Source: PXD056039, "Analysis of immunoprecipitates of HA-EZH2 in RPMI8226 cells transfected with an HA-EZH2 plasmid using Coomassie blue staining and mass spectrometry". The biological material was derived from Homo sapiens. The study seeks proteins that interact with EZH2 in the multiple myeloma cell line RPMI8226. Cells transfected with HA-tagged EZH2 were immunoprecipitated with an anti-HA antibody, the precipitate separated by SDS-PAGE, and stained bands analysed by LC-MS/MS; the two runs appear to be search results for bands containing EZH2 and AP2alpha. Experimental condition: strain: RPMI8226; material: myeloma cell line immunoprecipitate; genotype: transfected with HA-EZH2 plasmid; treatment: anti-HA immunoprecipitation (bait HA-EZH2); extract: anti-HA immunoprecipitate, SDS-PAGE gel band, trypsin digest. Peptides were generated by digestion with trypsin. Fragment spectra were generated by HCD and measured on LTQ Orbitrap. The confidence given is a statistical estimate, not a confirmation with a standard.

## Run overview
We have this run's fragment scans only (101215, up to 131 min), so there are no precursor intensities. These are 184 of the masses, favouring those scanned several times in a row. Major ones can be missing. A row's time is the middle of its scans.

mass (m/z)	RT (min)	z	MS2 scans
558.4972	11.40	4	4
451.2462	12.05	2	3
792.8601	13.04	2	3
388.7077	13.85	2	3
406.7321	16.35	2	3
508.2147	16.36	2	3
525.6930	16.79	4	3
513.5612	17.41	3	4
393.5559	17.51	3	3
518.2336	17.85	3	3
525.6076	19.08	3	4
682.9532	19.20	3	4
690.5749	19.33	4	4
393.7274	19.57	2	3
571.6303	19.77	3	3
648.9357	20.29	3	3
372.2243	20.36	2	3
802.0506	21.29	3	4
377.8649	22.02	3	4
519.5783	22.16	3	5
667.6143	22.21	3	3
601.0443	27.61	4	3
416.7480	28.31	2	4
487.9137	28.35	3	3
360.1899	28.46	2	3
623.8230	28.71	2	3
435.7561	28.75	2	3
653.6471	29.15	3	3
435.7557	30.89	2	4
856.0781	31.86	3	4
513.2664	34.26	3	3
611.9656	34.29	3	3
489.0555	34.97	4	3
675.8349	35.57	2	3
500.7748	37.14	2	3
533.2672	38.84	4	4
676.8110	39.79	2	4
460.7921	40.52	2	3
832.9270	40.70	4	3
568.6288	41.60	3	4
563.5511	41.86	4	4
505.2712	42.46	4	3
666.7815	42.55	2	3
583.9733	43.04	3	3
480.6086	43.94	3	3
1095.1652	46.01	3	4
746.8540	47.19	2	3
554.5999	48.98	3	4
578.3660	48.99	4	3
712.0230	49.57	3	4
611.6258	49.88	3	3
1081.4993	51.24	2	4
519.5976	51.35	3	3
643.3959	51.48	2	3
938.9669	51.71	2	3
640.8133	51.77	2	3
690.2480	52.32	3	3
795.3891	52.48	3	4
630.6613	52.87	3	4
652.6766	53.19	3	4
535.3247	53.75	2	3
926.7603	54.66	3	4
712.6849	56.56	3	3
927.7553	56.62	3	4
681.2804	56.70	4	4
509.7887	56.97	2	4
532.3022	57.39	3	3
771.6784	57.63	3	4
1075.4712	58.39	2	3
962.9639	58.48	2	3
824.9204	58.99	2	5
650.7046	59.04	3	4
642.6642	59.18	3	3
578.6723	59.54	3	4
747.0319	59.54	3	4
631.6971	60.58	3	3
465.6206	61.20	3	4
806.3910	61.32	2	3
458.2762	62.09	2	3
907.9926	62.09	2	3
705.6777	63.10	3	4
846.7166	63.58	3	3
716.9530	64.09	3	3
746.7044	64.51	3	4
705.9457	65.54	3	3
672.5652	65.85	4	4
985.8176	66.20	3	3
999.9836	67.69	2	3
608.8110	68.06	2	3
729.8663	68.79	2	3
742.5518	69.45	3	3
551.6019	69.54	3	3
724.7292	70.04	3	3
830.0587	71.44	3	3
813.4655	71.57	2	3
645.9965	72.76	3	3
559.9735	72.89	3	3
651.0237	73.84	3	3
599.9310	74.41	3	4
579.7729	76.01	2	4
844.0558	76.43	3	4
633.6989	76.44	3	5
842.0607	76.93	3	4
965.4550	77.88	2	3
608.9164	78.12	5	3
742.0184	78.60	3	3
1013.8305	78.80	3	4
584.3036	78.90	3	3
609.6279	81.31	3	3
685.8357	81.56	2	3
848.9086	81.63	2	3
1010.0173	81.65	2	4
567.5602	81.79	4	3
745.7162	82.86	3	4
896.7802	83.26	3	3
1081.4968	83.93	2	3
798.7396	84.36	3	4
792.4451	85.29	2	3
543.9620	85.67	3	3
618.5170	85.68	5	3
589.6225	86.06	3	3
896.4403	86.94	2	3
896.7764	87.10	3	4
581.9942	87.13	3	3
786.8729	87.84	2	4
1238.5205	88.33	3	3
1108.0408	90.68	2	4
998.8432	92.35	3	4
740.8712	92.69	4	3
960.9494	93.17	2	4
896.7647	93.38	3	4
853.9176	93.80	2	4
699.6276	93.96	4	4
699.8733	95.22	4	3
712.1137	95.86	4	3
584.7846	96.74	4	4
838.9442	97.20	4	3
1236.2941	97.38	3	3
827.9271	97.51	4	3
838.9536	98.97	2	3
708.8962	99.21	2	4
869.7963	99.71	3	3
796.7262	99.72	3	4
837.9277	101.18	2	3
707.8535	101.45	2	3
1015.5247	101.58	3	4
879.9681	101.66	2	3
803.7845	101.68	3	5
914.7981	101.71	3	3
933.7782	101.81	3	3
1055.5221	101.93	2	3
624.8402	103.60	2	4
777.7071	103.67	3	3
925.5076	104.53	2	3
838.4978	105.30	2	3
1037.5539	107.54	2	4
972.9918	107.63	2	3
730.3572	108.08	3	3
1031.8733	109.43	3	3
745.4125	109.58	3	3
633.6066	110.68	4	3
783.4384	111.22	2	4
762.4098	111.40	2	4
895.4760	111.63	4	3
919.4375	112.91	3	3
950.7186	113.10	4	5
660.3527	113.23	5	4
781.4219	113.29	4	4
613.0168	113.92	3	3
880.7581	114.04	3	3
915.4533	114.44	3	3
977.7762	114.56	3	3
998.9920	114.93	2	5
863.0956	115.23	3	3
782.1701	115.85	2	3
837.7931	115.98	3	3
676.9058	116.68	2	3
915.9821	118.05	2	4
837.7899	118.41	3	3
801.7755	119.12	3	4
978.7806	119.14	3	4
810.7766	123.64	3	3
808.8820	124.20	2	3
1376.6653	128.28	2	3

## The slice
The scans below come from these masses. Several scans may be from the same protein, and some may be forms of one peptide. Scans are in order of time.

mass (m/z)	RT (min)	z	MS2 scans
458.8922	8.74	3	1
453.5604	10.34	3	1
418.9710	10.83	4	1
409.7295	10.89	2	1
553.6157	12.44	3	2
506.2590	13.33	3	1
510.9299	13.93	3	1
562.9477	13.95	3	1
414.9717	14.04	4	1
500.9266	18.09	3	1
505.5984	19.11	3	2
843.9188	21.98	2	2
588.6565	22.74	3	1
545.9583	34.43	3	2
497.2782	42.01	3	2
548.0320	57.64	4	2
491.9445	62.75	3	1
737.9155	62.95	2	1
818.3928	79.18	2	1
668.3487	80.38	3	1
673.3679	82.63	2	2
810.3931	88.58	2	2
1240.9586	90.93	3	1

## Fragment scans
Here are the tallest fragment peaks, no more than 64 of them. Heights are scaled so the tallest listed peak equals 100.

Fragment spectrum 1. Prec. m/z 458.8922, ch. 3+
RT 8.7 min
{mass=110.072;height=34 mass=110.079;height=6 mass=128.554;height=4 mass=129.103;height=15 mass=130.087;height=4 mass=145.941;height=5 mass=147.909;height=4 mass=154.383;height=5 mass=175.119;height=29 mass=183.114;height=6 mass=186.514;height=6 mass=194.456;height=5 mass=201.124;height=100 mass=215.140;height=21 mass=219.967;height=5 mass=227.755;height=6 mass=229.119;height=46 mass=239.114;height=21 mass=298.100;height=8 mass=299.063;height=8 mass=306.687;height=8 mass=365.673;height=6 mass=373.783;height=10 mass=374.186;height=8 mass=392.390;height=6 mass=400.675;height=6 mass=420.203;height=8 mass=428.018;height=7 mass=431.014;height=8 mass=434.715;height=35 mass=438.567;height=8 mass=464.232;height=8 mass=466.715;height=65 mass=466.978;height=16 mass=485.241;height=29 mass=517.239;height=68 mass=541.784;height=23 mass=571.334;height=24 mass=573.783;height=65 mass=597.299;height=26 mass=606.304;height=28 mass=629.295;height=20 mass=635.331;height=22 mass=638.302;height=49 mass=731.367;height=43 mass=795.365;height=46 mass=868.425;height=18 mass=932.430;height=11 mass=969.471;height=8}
Potential peptides:
1. VEITHC[Carbamidomethyl]GQM[Oxidation]KR [confident, 99%]
Marked peaks: Imm-H 110.072; y_1 175.119; a_2 201.124; int(IT) 215.140; b_2 229.119; int(TH) 239.114; int(HC[Carbamidomethyl]) 298.100; y_7-CH4SO++ 434.715; y_7++ 466.715; y_8-CH4SO++ 485.241; y_8++ 517.239; y_9-CH4SO++ 541.784; y_5-CH4SO 571.334; y_9++ 573.783; y_10-CH4SO++ 606.304; y_10-H2O++ 629.295; y_5 635.331; y_10++ 638.302; y_6-CH4SO 731.367; y_6 795.365; y_7-CH4SO 868.425; y_7 932.430; y_8-CH4SO 969.471

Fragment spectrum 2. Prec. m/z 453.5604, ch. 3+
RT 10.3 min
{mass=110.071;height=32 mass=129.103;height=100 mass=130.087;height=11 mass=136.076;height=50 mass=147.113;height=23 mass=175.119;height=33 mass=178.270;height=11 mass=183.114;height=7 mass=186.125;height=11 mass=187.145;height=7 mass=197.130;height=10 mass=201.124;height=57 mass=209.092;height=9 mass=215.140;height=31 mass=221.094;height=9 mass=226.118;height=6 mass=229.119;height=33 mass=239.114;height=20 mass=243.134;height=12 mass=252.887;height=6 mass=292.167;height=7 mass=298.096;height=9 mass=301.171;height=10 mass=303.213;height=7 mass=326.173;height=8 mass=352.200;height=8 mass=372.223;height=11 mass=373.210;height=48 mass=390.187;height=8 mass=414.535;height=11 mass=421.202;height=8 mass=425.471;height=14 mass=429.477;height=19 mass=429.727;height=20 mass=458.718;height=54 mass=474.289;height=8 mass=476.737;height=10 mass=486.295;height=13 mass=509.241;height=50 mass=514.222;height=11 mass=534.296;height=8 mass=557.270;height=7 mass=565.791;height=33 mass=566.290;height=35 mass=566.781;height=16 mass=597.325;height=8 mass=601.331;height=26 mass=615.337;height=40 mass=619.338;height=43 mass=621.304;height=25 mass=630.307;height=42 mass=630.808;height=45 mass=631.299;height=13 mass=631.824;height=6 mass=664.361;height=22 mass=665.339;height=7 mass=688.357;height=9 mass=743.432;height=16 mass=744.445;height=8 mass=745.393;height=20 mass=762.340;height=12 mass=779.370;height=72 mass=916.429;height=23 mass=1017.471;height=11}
Against scan 1, this peptide measures about 16.00 Da lighter. Shared peaks include scan 1's b_2 and y_1. Shifted by that mass, divided by the ion's charge: that scan's y_5 to 619.338, y_6 to 779.370, y_7 to 916.429, y_7++ to 458.718, y_8++ to 509.241.
Potential peptides:
1. VEITHC[Carbamidomethyl]GQMKR [confident, 99%]
Marked peaks: Imm-H 110.071; y_1 175.119; a_2 201.124; b_2 229.119; y_2 303.213; int(ITH) 352.200; y_6++ 390.187; y_7++ 458.718; y_8++ 509.241; y_9-NH3++ 557.270; y_9++ 565.791; y_9++ M+1 566.290; y_5 619.338; y_10-H2O++ 621.304; y_10++ 630.307; y_10++ M+1 630.808; y_6-NH3 762.340; y_6 779.370; y_7 916.429; y_8 1017.471
Probably mixed in: YKELPEK, 2+, precursor 453.75. Ions: y_1 147.113; b_2 292.167; y_3 373.210; y_4 486.295; b_4 534.296; y_5 615.337; y_6 743.432

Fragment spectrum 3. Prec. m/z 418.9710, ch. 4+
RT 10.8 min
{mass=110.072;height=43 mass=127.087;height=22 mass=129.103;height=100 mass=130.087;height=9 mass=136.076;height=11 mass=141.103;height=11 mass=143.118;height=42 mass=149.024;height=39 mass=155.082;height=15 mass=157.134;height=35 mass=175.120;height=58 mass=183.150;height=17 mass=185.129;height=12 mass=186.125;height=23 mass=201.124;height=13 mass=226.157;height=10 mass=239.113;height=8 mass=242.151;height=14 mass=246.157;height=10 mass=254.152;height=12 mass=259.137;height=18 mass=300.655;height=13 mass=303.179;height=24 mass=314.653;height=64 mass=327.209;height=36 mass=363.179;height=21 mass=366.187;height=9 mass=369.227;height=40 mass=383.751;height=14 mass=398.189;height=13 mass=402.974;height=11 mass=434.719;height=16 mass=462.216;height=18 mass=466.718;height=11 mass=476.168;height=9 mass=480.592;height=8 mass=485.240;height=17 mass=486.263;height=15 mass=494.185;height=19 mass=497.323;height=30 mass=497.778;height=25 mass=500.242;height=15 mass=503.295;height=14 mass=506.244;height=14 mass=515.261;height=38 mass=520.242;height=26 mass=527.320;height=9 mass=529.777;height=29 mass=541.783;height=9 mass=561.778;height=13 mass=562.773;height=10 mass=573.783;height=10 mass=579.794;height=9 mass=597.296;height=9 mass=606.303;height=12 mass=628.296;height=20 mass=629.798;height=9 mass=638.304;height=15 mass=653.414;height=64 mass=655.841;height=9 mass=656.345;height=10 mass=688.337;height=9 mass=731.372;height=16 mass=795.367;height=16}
Compared with scan 1, this peptide measures about 298.20 Da heavier. Shared peaks include scan 1's y_1, y_6, y_7++, y_9++ and y_10++. Moved by the same mass: that scan's b_2 to 527.320 (b_5 here).
Potential peptides:
1. GLKVEITHC[Carbamidomethyl]GQM[Oxidation]KR [probable, 90%]
Marked peaks: Imm-H 110.072; b_3-H2O++ 141.103; a_2 143.118; y_1 175.120; y_6-CH4SO++ 366.187; y_6++ 398.189; parent-CH4SO++++ 402.974; y_7-CH4SO++ 434.719; y_7++ 466.718; b_5 527.320; y_9-CH4SO++ 541.783; y_9++ 573.783; y_10-CH4SO++ 606.303; y_10-NH3++ 629.798; y_10++ 638.304; y_6-CH4SO 731.372; y_6 795.367

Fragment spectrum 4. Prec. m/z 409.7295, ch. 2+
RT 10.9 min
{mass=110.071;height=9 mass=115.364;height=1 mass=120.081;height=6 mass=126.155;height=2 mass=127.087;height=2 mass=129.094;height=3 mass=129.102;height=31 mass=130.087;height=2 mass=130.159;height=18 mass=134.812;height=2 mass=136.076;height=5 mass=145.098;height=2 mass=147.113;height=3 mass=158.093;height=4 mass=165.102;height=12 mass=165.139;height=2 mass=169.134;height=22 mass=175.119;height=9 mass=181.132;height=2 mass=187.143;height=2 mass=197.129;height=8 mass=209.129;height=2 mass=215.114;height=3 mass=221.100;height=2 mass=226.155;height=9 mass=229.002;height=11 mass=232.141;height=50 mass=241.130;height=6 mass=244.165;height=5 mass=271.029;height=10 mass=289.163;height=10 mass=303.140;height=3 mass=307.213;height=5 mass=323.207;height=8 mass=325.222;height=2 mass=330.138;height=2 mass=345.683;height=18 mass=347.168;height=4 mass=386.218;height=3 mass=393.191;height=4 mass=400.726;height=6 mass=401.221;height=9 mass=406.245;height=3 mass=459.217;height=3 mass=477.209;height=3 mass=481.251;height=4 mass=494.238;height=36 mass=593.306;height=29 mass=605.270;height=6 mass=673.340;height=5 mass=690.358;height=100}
Potential peptides:
1. KPVFDGR [confident, 99%]
Marked peaks: Imm-F 120.081; y_1-NH3 158.093; int(PV-CO) 169.134; y_1 175.119; int(PV) 197.129; b_2-NH3 209.129; y_2-NH3 215.114; b_2 226.155; y_2 232.141; b_3-H2O 307.213; b_3 325.222; y_3-NH3 330.138; y_6++ 345.683; y_3 347.168; parent-H2O++ 400.726; parent-NH3++ 401.221; y_4-NH3 477.209; y_4 494.238; y_5 593.306; y_6 690.358

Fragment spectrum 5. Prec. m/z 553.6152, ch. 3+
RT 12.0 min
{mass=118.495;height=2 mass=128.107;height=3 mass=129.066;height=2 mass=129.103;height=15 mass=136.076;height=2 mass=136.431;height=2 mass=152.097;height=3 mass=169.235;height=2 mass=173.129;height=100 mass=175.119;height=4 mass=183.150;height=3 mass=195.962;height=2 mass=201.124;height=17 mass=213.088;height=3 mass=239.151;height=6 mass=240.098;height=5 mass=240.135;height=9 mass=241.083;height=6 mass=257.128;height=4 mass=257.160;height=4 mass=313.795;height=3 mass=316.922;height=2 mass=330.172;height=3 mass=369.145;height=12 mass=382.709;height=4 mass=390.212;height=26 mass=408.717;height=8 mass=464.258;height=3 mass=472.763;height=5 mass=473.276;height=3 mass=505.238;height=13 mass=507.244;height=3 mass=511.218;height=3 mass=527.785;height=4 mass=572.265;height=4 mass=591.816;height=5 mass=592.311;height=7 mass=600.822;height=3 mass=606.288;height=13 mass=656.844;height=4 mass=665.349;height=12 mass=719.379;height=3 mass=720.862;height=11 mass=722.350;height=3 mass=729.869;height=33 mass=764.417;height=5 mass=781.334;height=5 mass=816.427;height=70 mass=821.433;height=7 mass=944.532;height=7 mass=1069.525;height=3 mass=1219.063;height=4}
Potential peptides:
1. SIEEQQKPLTDSQR [confident, 99%]
Marked peaks: a_2 173.129; y_1 175.119; b_2 201.124; int(QQ) 257.128; int(QK) 257.160; b_3 330.172; y_3 390.212; y_7++ 408.717; y_8-NH3++ 464.258; y_8++ 472.763; y_4 505.238; y_9-H2O++ 527.785; y_10-H2O++ 591.816; y_10-NH3++ 592.311; y_10++ 600.822; y_5 606.288; y_11-NH3++ 656.844; y_11++ 665.349; y_6 719.379; y_12-H2O++ 720.862; y_12++ 729.869; y_7 816.427; y_8 944.532

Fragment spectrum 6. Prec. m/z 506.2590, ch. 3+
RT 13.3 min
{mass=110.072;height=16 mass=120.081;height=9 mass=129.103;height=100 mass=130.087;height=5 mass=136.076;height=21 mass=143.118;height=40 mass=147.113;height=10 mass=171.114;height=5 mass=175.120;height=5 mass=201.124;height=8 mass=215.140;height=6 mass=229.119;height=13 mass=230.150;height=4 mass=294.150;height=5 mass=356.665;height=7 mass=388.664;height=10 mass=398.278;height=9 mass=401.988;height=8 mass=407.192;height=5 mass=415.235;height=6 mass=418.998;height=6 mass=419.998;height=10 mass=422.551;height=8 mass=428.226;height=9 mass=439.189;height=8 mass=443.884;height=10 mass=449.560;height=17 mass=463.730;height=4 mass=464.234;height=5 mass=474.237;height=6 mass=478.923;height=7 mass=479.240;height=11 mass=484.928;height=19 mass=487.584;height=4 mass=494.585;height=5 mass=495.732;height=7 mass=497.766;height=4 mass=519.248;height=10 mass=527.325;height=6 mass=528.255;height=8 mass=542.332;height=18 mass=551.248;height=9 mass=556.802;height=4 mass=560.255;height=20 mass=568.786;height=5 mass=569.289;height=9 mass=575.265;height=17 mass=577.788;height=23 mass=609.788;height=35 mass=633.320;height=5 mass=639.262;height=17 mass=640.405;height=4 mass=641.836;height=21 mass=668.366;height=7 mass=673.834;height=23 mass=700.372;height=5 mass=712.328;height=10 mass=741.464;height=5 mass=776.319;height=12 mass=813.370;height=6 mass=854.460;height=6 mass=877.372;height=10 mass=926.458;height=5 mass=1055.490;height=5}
Compared with scan 3, this peptide measures about 156.10 Da lighter. The peaks in common include that scan's b_5. Moved by the same mass, divided by the ion's charge: scan 3's y_6 to 639.262 (y_5 here), y_7++ to 388.664 (y_6++ here), y_9++ to 495.732 (y_8++ here), y_10++ to 560.255 (y_9++ here).
Potential peptides:
1. GLKVEITHC[Carbamidomethyl]GQM[Oxidation]K [confident, 99%]
Marked peaks: Imm-H 110.072; y_1-H2O 129.103; y_1-NH3 130.087; a_2 143.118; y_1 147.113; b_2 171.114; y_2-CH4SO 230.150; y_2 294.150; y_6-CH4SO++ 356.665; y_6++ 388.664; b_4 398.278; y_7-CH4SO++ 407.192; y_4-CH4SO 415.235; y_7++ 439.189; y_11+++ 449.560; y_8-CH4SO++ 463.730; parent-CH4SO+++ 484.928; y_8++ 495.732; b_5 527.325; y_9-CH4SO++ 528.255; y_9-H2O++ 551.248; y_9++ 560.255; y_5-CH4SO 575.265; y_10-CH4SO++ 577.788; y_10++ 609.788; y_5 639.262; b_6 640.405; y_11-CH4SO++ 641.836; y_11++ 673.834; y_6-CH4SO 712.328; y_6 776.319; y_7-CH4SO 813.370; y_7 877.372; y_8-CH4SO 926.458

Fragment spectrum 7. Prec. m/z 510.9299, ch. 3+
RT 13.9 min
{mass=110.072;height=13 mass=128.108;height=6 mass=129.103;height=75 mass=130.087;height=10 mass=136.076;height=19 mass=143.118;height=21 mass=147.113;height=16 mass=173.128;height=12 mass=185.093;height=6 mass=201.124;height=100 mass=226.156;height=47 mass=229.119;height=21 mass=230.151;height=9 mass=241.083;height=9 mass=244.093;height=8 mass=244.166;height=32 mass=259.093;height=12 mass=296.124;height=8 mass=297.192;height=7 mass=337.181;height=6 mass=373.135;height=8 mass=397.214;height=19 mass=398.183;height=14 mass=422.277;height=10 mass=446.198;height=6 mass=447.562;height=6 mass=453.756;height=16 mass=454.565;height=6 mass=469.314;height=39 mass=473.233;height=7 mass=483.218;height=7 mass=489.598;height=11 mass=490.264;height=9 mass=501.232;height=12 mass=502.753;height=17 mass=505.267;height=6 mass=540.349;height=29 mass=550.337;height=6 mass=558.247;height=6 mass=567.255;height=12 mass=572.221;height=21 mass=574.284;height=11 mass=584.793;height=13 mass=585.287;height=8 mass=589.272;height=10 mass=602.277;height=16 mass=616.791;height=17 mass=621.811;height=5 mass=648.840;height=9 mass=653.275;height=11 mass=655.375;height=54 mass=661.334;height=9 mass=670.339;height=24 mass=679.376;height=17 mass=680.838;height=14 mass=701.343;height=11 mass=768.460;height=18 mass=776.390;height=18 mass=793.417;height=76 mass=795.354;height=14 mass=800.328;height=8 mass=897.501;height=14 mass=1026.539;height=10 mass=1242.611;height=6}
Potential peptides:
1. GLKVEITHC[Propionamide]GQM[Oxidation]K [possible, 40%]
Marked peaks: Imm-H 110.072; y_1-H2O 129.103; y_1-NH3 130.087; a_2 143.118; y_1 147.113; y_2-CH4SO 230.151; y_7++ 446.198; parent-CH4SO+++ 489.598; y_9-H2O++ 558.247; y_9++ 567.255; y_10-CH4SO++ 584.793; y_5-CH4SO 589.272; y_10++ 616.791; y_11-CH4SO++ 648.840; y_5 653.275; y_11++ 680.838

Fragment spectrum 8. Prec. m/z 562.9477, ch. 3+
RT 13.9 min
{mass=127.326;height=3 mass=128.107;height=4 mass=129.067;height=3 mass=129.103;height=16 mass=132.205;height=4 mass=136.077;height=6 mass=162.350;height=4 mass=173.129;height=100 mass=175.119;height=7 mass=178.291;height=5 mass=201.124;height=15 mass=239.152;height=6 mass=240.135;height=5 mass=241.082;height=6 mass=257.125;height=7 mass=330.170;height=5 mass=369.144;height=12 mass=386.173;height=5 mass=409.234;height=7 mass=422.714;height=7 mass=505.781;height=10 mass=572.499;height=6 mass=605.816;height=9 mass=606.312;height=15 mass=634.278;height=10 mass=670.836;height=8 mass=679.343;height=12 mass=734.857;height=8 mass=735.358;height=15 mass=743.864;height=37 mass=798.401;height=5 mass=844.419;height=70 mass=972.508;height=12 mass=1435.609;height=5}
Potential peptides:
1. SIEEQQKPLTDS[Formyl]QR [unlikely, 25%]
2. SIEEQQKPLT[Formyl]DSQR [unlikely, 15%]
Marked peaks for the leading candidate: a_2 173.129; y_1 175.119; b_2 201.124; int(QQ) 257.125; b_3 330.170; y_7++ 422.714; y_10-H2O++ 605.816; y_10-NH3++ 606.312; y_5 634.278; y_11-NH3++ 670.836; y_11++ 679.343; y_12-H2O++ 734.857; y_12-NH3++ 735.358; y_12++ 743.864; y_7 844.419; y_8 972.508

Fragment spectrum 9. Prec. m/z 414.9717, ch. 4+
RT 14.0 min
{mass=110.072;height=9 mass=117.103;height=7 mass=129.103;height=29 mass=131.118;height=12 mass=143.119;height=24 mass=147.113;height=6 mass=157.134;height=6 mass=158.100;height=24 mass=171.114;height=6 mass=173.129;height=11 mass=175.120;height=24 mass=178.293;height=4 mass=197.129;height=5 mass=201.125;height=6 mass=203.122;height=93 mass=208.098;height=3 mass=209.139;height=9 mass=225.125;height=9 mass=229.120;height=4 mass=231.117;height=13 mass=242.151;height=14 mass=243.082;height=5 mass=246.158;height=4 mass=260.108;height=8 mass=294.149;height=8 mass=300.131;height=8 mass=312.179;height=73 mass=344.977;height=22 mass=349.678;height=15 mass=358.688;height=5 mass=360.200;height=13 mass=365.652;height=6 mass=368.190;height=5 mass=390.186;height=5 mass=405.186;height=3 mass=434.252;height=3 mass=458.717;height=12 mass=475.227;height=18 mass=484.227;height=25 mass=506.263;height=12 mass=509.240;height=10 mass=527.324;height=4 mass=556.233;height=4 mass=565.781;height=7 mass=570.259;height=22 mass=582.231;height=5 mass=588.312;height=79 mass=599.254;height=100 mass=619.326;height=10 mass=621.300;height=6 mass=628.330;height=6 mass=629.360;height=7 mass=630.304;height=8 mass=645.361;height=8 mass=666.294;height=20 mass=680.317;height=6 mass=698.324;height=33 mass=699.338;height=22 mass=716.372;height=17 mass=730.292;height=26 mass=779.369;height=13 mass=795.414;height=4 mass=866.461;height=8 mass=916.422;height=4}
Against scan 3, this peptide measures about 16.00 Da lighter. Shared peaks include scan 3's b_5 and y_1. Moved by the same mass, divided by the ion's charge: that scan's y_6 to 779.369, y_6++ to 390.186, y_7++ to 458.717, y_9++ to 565.781, y_10++ to 630.304.
Potential peptides:
1. GLKVEITHC[Carbamidomethyl]GQMKR [probable, 90%]
Marked peaks: Imm-H 110.072; a_2 143.119; b_2 171.114; y_1 175.120; y_6++ 390.186; y_3 434.252; y_7++ 458.717; y_8++ 509.240; b_5 527.324; y_9++ 565.781; y_5 619.326; y_10-H2O++ 621.300; y_10++ 630.304; y_6 779.369; y_7 916.422

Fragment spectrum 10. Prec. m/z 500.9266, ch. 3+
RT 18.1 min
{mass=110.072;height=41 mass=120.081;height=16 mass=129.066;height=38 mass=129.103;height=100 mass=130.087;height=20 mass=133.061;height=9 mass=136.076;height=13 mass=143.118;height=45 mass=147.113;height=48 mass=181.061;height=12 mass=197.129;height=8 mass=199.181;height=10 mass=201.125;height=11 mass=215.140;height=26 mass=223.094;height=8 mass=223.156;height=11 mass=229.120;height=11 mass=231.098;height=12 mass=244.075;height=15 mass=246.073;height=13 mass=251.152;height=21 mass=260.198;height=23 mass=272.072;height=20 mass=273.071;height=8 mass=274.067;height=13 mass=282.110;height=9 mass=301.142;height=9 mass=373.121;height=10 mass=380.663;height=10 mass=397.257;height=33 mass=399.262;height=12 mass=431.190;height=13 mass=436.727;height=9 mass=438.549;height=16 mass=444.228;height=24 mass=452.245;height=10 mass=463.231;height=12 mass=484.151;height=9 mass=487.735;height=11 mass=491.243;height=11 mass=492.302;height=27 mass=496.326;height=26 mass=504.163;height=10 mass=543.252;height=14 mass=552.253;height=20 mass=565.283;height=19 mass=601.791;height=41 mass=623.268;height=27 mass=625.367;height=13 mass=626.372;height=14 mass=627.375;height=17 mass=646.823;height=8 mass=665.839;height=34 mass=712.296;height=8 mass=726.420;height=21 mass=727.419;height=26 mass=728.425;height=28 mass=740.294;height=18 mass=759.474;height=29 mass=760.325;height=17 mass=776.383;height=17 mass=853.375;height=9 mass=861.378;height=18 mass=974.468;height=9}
Compared with scan 6, the neutral mass is about 16.00 Da lighter. Recurring here: scan 6's y_1. Moved by the same mass, divided by the ion's charge: scan 6's y_5 to 623.268, y_6 to 760.325, y_6++ to 380.663, y_7 to 861.378, y_7++ to 431.190.
Potential peptides:
1. GLKVEITHC[Carbamidomethyl]GQMK [confident, 99%]
Marked peaks: Imm-H 110.072; y_1-H2O 129.103; y_1-NH3 130.087; a_2 143.118; y_1 147.113; y_6++ 380.663; y_7++ 431.190; y_11+++ 444.228; y_4 463.231; y_8++ 487.735; y_9-H2O++ 543.252; y_9++ 552.253; y_10++ 601.791; y_5 623.268; y_11++ 665.839; y_6 760.325; y_7 861.378; y_8 974.468

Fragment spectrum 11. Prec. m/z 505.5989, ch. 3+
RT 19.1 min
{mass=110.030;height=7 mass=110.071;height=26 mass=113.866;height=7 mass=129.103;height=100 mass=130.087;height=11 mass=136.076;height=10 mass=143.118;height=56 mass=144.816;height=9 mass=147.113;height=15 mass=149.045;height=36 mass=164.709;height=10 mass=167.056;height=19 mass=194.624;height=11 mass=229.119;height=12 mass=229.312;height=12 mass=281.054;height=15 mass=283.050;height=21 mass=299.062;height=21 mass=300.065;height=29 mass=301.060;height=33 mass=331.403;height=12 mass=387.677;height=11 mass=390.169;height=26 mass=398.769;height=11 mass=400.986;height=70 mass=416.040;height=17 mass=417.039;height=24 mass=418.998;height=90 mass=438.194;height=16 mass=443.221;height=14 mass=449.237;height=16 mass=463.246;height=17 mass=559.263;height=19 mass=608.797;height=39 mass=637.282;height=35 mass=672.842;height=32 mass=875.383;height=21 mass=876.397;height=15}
Against scan 10, this peptide measures about 14.02 Da heavier. The peaks in common include that scan's y_1. Shifted by that mass, divided by the ion's charge: scan 10's y_5 to 637.282, y_6++ to 387.677, y_7 to 875.383, y_7++ to 438.194, y_9++ to 559.263.
Potential peptides:
1. GLKVEITHC[Propionamide]GQMK [likely, 70%]
Marked peaks: Imm-H 110.071; y_1-H2O 129.103; y_1-NH3 130.087; a_2 143.118; y_1 147.113; y_6++ 387.677; y_7++ 438.194; y_9++ 559.263; y_10++ 608.797; y_5 637.282; y_11++ 672.842; y_7 875.383

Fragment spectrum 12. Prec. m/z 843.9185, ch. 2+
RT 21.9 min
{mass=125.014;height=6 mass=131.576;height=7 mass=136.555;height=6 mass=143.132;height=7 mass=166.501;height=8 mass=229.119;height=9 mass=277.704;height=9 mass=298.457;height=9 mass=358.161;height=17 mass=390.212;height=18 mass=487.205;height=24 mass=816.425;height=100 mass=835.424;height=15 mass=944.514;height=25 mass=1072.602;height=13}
Potential peptides:
1. [Formyl]-SIEEQQKPLTDSQR [unlikely, 35%]
2. S[Formyl]IEEQQKPLTDSQR [unlikely, 5%]
Marked peaks for the leading candidate: b_2 229.119; b_3 358.161; y_3 390.212; b_4 487.205; y_7 816.425; y_8 944.514

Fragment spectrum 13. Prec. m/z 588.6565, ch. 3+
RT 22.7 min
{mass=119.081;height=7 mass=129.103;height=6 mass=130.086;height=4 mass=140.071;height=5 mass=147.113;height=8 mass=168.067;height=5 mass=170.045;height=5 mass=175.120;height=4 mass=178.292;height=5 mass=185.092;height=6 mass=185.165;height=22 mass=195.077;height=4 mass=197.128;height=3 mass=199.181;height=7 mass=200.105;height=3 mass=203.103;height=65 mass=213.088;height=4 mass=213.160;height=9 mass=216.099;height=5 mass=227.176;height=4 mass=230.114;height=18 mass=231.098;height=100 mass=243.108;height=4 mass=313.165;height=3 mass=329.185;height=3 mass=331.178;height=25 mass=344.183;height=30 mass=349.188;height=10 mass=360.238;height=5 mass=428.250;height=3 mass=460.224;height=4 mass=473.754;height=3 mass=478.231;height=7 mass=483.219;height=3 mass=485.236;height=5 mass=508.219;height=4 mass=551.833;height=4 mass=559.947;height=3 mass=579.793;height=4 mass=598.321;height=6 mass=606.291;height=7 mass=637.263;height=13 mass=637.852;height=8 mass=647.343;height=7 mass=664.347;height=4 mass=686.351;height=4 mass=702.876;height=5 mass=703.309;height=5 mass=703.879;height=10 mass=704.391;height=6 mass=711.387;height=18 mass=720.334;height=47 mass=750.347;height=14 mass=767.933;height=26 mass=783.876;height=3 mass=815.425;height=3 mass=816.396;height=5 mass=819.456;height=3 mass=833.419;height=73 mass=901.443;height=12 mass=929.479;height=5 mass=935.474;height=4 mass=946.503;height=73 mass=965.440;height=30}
Potential peptides:
1. TQIFGDRKPVFDGRK [confident, 99%]
Marked peaks: y_1-H2O 129.103; y_1-NH3 130.086; y_1 147.113; b_2-NH3 213.088; b_2 230.114; y_3 360.238; b_8++ 473.754; y_9++ 551.833; y_11++ 637.852; b_12++ 702.876; y_12++ 711.387; y_13++ 767.933; b_8-NH3 929.479; b_8 946.503

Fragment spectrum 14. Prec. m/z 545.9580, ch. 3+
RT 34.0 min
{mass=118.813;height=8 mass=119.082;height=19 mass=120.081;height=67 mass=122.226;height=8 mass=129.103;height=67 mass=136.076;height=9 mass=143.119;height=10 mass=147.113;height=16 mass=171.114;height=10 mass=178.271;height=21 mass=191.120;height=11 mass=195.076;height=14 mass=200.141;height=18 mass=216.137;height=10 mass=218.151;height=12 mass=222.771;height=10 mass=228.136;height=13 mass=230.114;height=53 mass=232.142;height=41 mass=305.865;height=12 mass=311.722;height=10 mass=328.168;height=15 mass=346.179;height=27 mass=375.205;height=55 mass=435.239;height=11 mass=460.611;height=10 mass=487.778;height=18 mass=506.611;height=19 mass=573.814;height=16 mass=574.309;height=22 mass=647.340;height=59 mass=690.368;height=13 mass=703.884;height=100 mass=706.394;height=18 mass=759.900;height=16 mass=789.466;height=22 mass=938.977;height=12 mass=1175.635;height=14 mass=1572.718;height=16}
Compared with scan 13, the neutral mass is about 128.10 Da lighter. Shared peaks include that scan's b_2. Moved by the same mass, divided by the ion's charge: scan 13's y_3 to 232.142 (y_2 here), y_9++ to 487.778 (y_8++ here), y_11++ to 573.814 (y_10++ here), y_12++ to 647.340 (y_11++ here), y_13++ to 703.884 (y_12++ here).
Potential peptides:
1. TQIFGDRKPVFDGR [probable, 90%]
Marked peaks: Imm-F 120.081; b_2 230.114; y_2 232.142; y_8++ 487.778; y_10++ 573.814; y_11++ 647.340; y_6 690.368; y_12++ 703.884

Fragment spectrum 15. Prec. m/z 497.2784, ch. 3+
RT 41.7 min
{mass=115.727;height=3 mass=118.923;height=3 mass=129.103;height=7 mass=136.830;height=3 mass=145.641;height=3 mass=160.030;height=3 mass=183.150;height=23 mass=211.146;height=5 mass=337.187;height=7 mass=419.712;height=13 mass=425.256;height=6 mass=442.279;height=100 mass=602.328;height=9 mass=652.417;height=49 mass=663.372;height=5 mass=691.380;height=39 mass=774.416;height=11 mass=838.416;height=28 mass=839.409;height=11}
Potential peptides:
1. KNLYTAM[Oxidation]PLPIGR [probable, 90%]
Marked peaks: int(PL-CO) 183.150; int(PL) 211.146; b_6-H2O++ 337.187; b_7++ 419.712; y_4-NH3 425.256; y_4 442.279; b_5-H2O 602.328; y_6 652.417; b_6 691.380; b_7-CH4SO 774.416; b_7 838.416

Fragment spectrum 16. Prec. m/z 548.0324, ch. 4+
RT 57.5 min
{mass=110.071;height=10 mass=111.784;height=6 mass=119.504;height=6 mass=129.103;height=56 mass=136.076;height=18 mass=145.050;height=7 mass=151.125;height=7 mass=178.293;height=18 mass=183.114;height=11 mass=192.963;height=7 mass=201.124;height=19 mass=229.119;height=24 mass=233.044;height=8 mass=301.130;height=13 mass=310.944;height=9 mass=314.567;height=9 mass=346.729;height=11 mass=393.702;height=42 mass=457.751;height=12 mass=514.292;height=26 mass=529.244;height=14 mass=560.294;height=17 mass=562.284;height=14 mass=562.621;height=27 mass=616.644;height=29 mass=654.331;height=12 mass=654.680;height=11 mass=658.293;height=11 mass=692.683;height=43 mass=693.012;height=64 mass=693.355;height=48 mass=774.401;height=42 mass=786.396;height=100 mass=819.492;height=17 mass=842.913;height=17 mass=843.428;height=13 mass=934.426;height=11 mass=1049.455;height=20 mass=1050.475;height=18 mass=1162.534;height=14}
Potential peptides:
1. IDIYHYELDIKPEKC[Carbamidomethyl]PR [confident, 99%]
Marked peaks: Imm-H 110.071; Imm-Y 136.076; a_2 201.124; b_2 229.119; int(YH) 301.130; y_6++ 393.702; y_7++ 457.751; y_8++ 514.292; int(DIYH) 529.244; y_4 560.294; y_13+++ 562.284; y_13+++ M+1 562.621; y_14+++ 616.644; y_15+++ 654.331; y_16+++ 692.683; y_16+++ M+1 693.012; b_11-H2O++ 693.355; y_12++ 774.401; y_6 786.396; y_13++ 842.913; b_7 934.426; b_9 1162.534

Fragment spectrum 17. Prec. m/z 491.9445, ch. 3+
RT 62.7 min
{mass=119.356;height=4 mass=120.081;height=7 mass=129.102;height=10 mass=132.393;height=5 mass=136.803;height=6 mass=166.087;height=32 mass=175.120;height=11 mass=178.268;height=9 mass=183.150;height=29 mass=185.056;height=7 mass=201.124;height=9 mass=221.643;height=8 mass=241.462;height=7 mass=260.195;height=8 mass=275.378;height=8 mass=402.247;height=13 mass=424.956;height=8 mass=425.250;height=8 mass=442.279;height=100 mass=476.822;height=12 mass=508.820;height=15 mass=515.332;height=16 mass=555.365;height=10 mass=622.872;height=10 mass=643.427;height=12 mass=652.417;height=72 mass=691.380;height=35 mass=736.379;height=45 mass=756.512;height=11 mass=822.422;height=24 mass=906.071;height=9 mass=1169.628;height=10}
Compared with scan 15, this peptide measures about 16.00 Da lighter. Shared peaks include that scan's b_6, y_4 and y_6. Shifted by that mass: that scan's b_7 to 822.422.
Potential peptides:
1. KNLYTAMPLPIGR [probable, 90%]
Marked peaks: y_1 175.120; y_4++ 221.643; y_4-NH3 425.250; y_4 442.279; y_5 555.365; y_6 652.417; b_6 691.380; b_7 822.422

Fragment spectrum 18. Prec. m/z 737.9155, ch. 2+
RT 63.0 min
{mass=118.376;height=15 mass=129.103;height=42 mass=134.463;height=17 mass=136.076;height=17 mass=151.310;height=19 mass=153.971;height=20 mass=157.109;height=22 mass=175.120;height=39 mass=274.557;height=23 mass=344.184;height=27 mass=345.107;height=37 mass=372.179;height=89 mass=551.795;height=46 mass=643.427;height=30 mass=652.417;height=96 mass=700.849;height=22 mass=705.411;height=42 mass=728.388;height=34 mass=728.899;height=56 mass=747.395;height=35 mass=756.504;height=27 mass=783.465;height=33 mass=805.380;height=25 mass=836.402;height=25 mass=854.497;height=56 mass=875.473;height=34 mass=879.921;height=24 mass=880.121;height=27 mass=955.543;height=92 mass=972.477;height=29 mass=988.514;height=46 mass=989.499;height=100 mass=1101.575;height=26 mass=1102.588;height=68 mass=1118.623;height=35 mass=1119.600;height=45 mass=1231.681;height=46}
Potential peptides:
1. KNLYTAMPLPIGR as its M+1 isotope [confident, 99%]
Marked peaks: Imm-Y 136.076; y_1-H2O 157.109; y_1 175.120; y_6 652.417; parent-NH3++ 728.899; y_7 783.465; y_8 854.497; y_9 955.543; y_10-NH3 1101.575; y_11 1231.681

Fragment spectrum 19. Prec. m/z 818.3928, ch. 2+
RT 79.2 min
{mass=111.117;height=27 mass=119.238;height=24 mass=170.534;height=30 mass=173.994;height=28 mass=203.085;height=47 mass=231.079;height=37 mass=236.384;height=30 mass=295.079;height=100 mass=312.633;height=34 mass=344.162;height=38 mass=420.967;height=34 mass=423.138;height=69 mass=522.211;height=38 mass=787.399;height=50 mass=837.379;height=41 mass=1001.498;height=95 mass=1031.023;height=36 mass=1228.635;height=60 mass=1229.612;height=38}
Potential peptides:
1. M[Oxidation]M[Oxidation]LNIDVSATAFYK [probable, 90%]
Marked peaks: b_2-CH4SO 231.079; b_2 295.079; b_4 522.211; y_7 787.399; y_9 1001.498; y_11 1228.635

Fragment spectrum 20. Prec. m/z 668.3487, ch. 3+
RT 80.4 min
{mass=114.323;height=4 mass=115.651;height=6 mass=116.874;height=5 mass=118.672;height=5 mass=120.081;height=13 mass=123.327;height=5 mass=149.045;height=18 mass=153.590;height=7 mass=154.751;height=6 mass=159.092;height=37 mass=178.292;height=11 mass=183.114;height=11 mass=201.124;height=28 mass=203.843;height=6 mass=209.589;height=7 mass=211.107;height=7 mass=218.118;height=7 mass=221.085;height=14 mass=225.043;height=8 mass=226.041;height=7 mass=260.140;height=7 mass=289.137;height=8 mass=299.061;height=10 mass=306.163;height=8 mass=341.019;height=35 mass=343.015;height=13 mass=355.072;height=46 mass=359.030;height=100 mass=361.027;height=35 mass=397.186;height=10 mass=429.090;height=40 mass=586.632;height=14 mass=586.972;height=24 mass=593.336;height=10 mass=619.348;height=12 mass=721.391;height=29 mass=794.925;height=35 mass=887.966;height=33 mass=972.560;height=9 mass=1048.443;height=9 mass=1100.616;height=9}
Potential peptides:
1. EVWFGFHQSVRPSLWK [probable, 90%]
Marked peaks: Imm-F 120.081; Imm-W 159.092; a_2 201.124; b_2-H2O 211.107; b_3-H2O 397.186; y_10++ 619.348; y_12++ 721.391; y_13++ 794.925; y_14++ 887.966; y_8 972.560; y_9 1100.616

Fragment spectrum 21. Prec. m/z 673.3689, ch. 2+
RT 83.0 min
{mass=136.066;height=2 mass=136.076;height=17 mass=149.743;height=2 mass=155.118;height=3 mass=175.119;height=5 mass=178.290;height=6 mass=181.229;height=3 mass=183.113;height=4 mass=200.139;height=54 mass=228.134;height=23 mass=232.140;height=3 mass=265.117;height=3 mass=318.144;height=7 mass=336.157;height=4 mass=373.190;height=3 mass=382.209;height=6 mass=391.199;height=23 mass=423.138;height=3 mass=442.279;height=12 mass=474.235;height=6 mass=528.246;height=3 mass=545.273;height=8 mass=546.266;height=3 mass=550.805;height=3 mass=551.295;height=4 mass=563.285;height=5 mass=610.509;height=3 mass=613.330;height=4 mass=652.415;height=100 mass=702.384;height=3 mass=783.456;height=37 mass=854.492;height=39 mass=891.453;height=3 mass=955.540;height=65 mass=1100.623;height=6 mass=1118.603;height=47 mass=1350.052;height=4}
Compared with scan 17, this peptide measures about 128.09 Da lighter. The peaks in common include that scan's y_1, y_4 and y_6. Shifted by that mass: that scan's b_6 to 563.285 (b_5 here).
Potential peptides:
1. NLYTAMPLPIGR [confident, 99%]
Marked peaks: Imm-Y 136.076; y_1 175.119; a_2 200.139; b_2 228.134; y_2 232.140; int(YT) 265.117; int(YTA-H2O) 318.144; int(YTA) 336.157; b_3-H2O 373.190; b_3 391.199; y_4 442.279; b_4-H2O 474.235; b_5-H2O 545.273; y_10-H2O++ 550.805; y_10-NH3++ 551.295; b_5 563.285; y_6 652.415; y_7 783.456; y_8 854.492; y_9 955.540; y_10 1118.603

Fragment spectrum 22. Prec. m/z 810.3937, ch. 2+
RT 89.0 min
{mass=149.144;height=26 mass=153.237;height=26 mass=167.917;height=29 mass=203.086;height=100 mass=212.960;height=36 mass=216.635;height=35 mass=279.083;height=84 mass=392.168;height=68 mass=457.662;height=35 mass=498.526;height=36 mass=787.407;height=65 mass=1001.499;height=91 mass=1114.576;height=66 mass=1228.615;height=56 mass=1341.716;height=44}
Compared with scan 19, the neutral mass is about 16.00 Da lighter. Recurring here: that scan's y_7, y_9 and y_11. Moved by the same mass: scan 19's b_2 to 279.083.
Potential peptides:
1. MM[Oxidation]LNIDVSATAFYK [possible, 50%]
2. M[Oxidation]MLNIDVSATAFYK [possible, 40%]
Marked peaks for the leading candidate: b_2 279.083; b_3 392.168; y_7 787.407; y_9 1001.499; y_10 1114.576; y_11 1228.615; y_12 1341.716

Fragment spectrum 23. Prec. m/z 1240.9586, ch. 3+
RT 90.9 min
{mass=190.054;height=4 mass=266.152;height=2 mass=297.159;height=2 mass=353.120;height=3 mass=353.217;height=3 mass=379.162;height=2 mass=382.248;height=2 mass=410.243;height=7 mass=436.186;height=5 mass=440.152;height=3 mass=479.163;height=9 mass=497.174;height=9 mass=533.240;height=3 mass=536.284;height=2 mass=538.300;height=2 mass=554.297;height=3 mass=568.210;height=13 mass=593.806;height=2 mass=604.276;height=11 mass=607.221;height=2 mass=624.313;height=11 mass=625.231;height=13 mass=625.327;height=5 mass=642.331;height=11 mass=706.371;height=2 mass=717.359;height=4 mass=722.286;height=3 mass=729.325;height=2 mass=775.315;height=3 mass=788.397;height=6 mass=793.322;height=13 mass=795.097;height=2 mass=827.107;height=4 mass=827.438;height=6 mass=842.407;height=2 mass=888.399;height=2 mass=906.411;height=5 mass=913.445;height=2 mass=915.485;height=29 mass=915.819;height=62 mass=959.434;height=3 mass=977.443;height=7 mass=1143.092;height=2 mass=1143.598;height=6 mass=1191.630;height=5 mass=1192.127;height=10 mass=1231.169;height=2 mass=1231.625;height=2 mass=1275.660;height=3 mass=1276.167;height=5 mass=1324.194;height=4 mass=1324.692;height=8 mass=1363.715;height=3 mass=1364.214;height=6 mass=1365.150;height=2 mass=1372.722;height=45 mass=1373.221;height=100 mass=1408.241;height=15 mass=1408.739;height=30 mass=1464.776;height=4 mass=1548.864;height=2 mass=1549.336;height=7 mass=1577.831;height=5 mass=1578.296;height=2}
Potential peptides:
1. [Acetyl]-M[Oxidation]YSGAGPALAPPAPPPPIQGYAFKPPPRPDFGTSGR [confident, 99%]
Marked peaks: b_1 190.054; int(APP) 266.152; int(AGPA) 297.159; b_2 353.120; int(PALA) 353.217; int(YSGA) 379.162; b_3 440.152; b_4-H2O 479.163; b_4 497.174; b_5 568.210; y_11++ 593.806; b_6-H2O 607.221; y_6 624.313; b_6 625.231; y_12++ 642.331; y_13++ 706.371; b_7 722.286; b_8-CH4SO 729.325; b_8-H2O 775.315; b_8 793.322; b_9-CH4SO 842.407; b_9-H2O 888.399; b_9 906.411; b_10-CH4SO 913.445; b_10-H2O 959.434; b_10 977.443; y_21++ 1143.092; y_22++ 1191.630; y_22++ M+1 1192.127; y_23-NH3++ 1231.625; y_24++ 1275.660; y_24++ M+1 1276.167; y_25++ 1324.194; y_25++ M+1 1324.692; y_26-H2O++ 1363.715; y_26-NH3++ 1364.214; y_26++ 1372.722; y_26++ M+1 1373.221; y_27++ 1408.241; y_27++ M+1 1408.739; y_28++ 1464.776

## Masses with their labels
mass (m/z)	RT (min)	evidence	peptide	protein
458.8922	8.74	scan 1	VEITHC[Carbamidomethyl]GQM[Oxidation]KR	AGO2
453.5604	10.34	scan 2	VEITHC[Carbamidomethyl]GQMKR	AGO2
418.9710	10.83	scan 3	GLKVEITHC[Carbamidomethyl]GQM[Oxidation]KR	AGO2
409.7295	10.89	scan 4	KPVFDGR	AGO2
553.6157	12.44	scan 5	SIEEQQKPLTDSQR	AGO2
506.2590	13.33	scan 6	GLKVEITHC[Carbamidomethyl]GQM[Oxidation]K	AGO2
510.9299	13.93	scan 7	GLKVEITHC[Propionamide]GQM[Oxidation]K (only a guess)	AGO2, if the peptide is right
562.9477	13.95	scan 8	SIEEQQKPLTDS[Formyl]QR (only a guess)	AGO2, if the peptide is right
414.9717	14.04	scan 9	GLKVEITHC[Carbamidomethyl]GQMKR	AGO2
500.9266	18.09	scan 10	GLKVEITHC[Carbamidomethyl]GQMK	AGO2
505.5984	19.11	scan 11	GLKVEITHC[Propionamide]GQMK (uncertain)	AGO2, if the peptide is right
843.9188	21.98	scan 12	[Formyl]-SIEEQQKPLTDSQR (only a guess)	AGO2, if the peptide is right
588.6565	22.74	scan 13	TQIFGDRKPVFDGRK	AGO2
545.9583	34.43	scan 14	TQIFGDRKPVFDGR	AGO2
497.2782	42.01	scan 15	KNLYTAM[Oxidation]PLPIGR	AGO2
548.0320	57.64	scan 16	IDIYHYELDIKPEKC[Carbamidomethyl]PR	AGO2
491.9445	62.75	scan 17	KNLYTAMPLPIGR	AGO2
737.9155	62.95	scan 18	KNLYTAMPLPIGR as its M+1 isotope	AGO2
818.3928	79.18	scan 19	M[Oxidation]M[Oxidation]LNIDVSATAFYK	AGO2 (or a close relative)
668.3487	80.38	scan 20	EVWFGFHQSVRPSLWK	AGO2
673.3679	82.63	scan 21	NLYTAMPLPIGR	AGO2
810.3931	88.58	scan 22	MM[Oxidation]LNIDVSATAFYK (site uncertain)	AGO2 (or a close relative)
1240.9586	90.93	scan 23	[Acetyl]-M[Oxidation]YSGAGPALAPPAPPPPIQGYAFKPPPRPDFGTSGR	AGO2

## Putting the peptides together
- Scans 1, 2, 3, 4, 5, 6, 9, 10, 13, 14, 15, 16, 17, 18, 19, 20, 21, 22 and 23: 13 peptides of Protein argonaute-2 (AGO2, Q9UKV8). These scans cover residues 1-36, 52-68, 84-110, 197-226, 242-255 and 264-277 of its 859 residues. 1 of the peptides could also come from a close relative. Scans 7, 8, 11 and 12 may belong here too.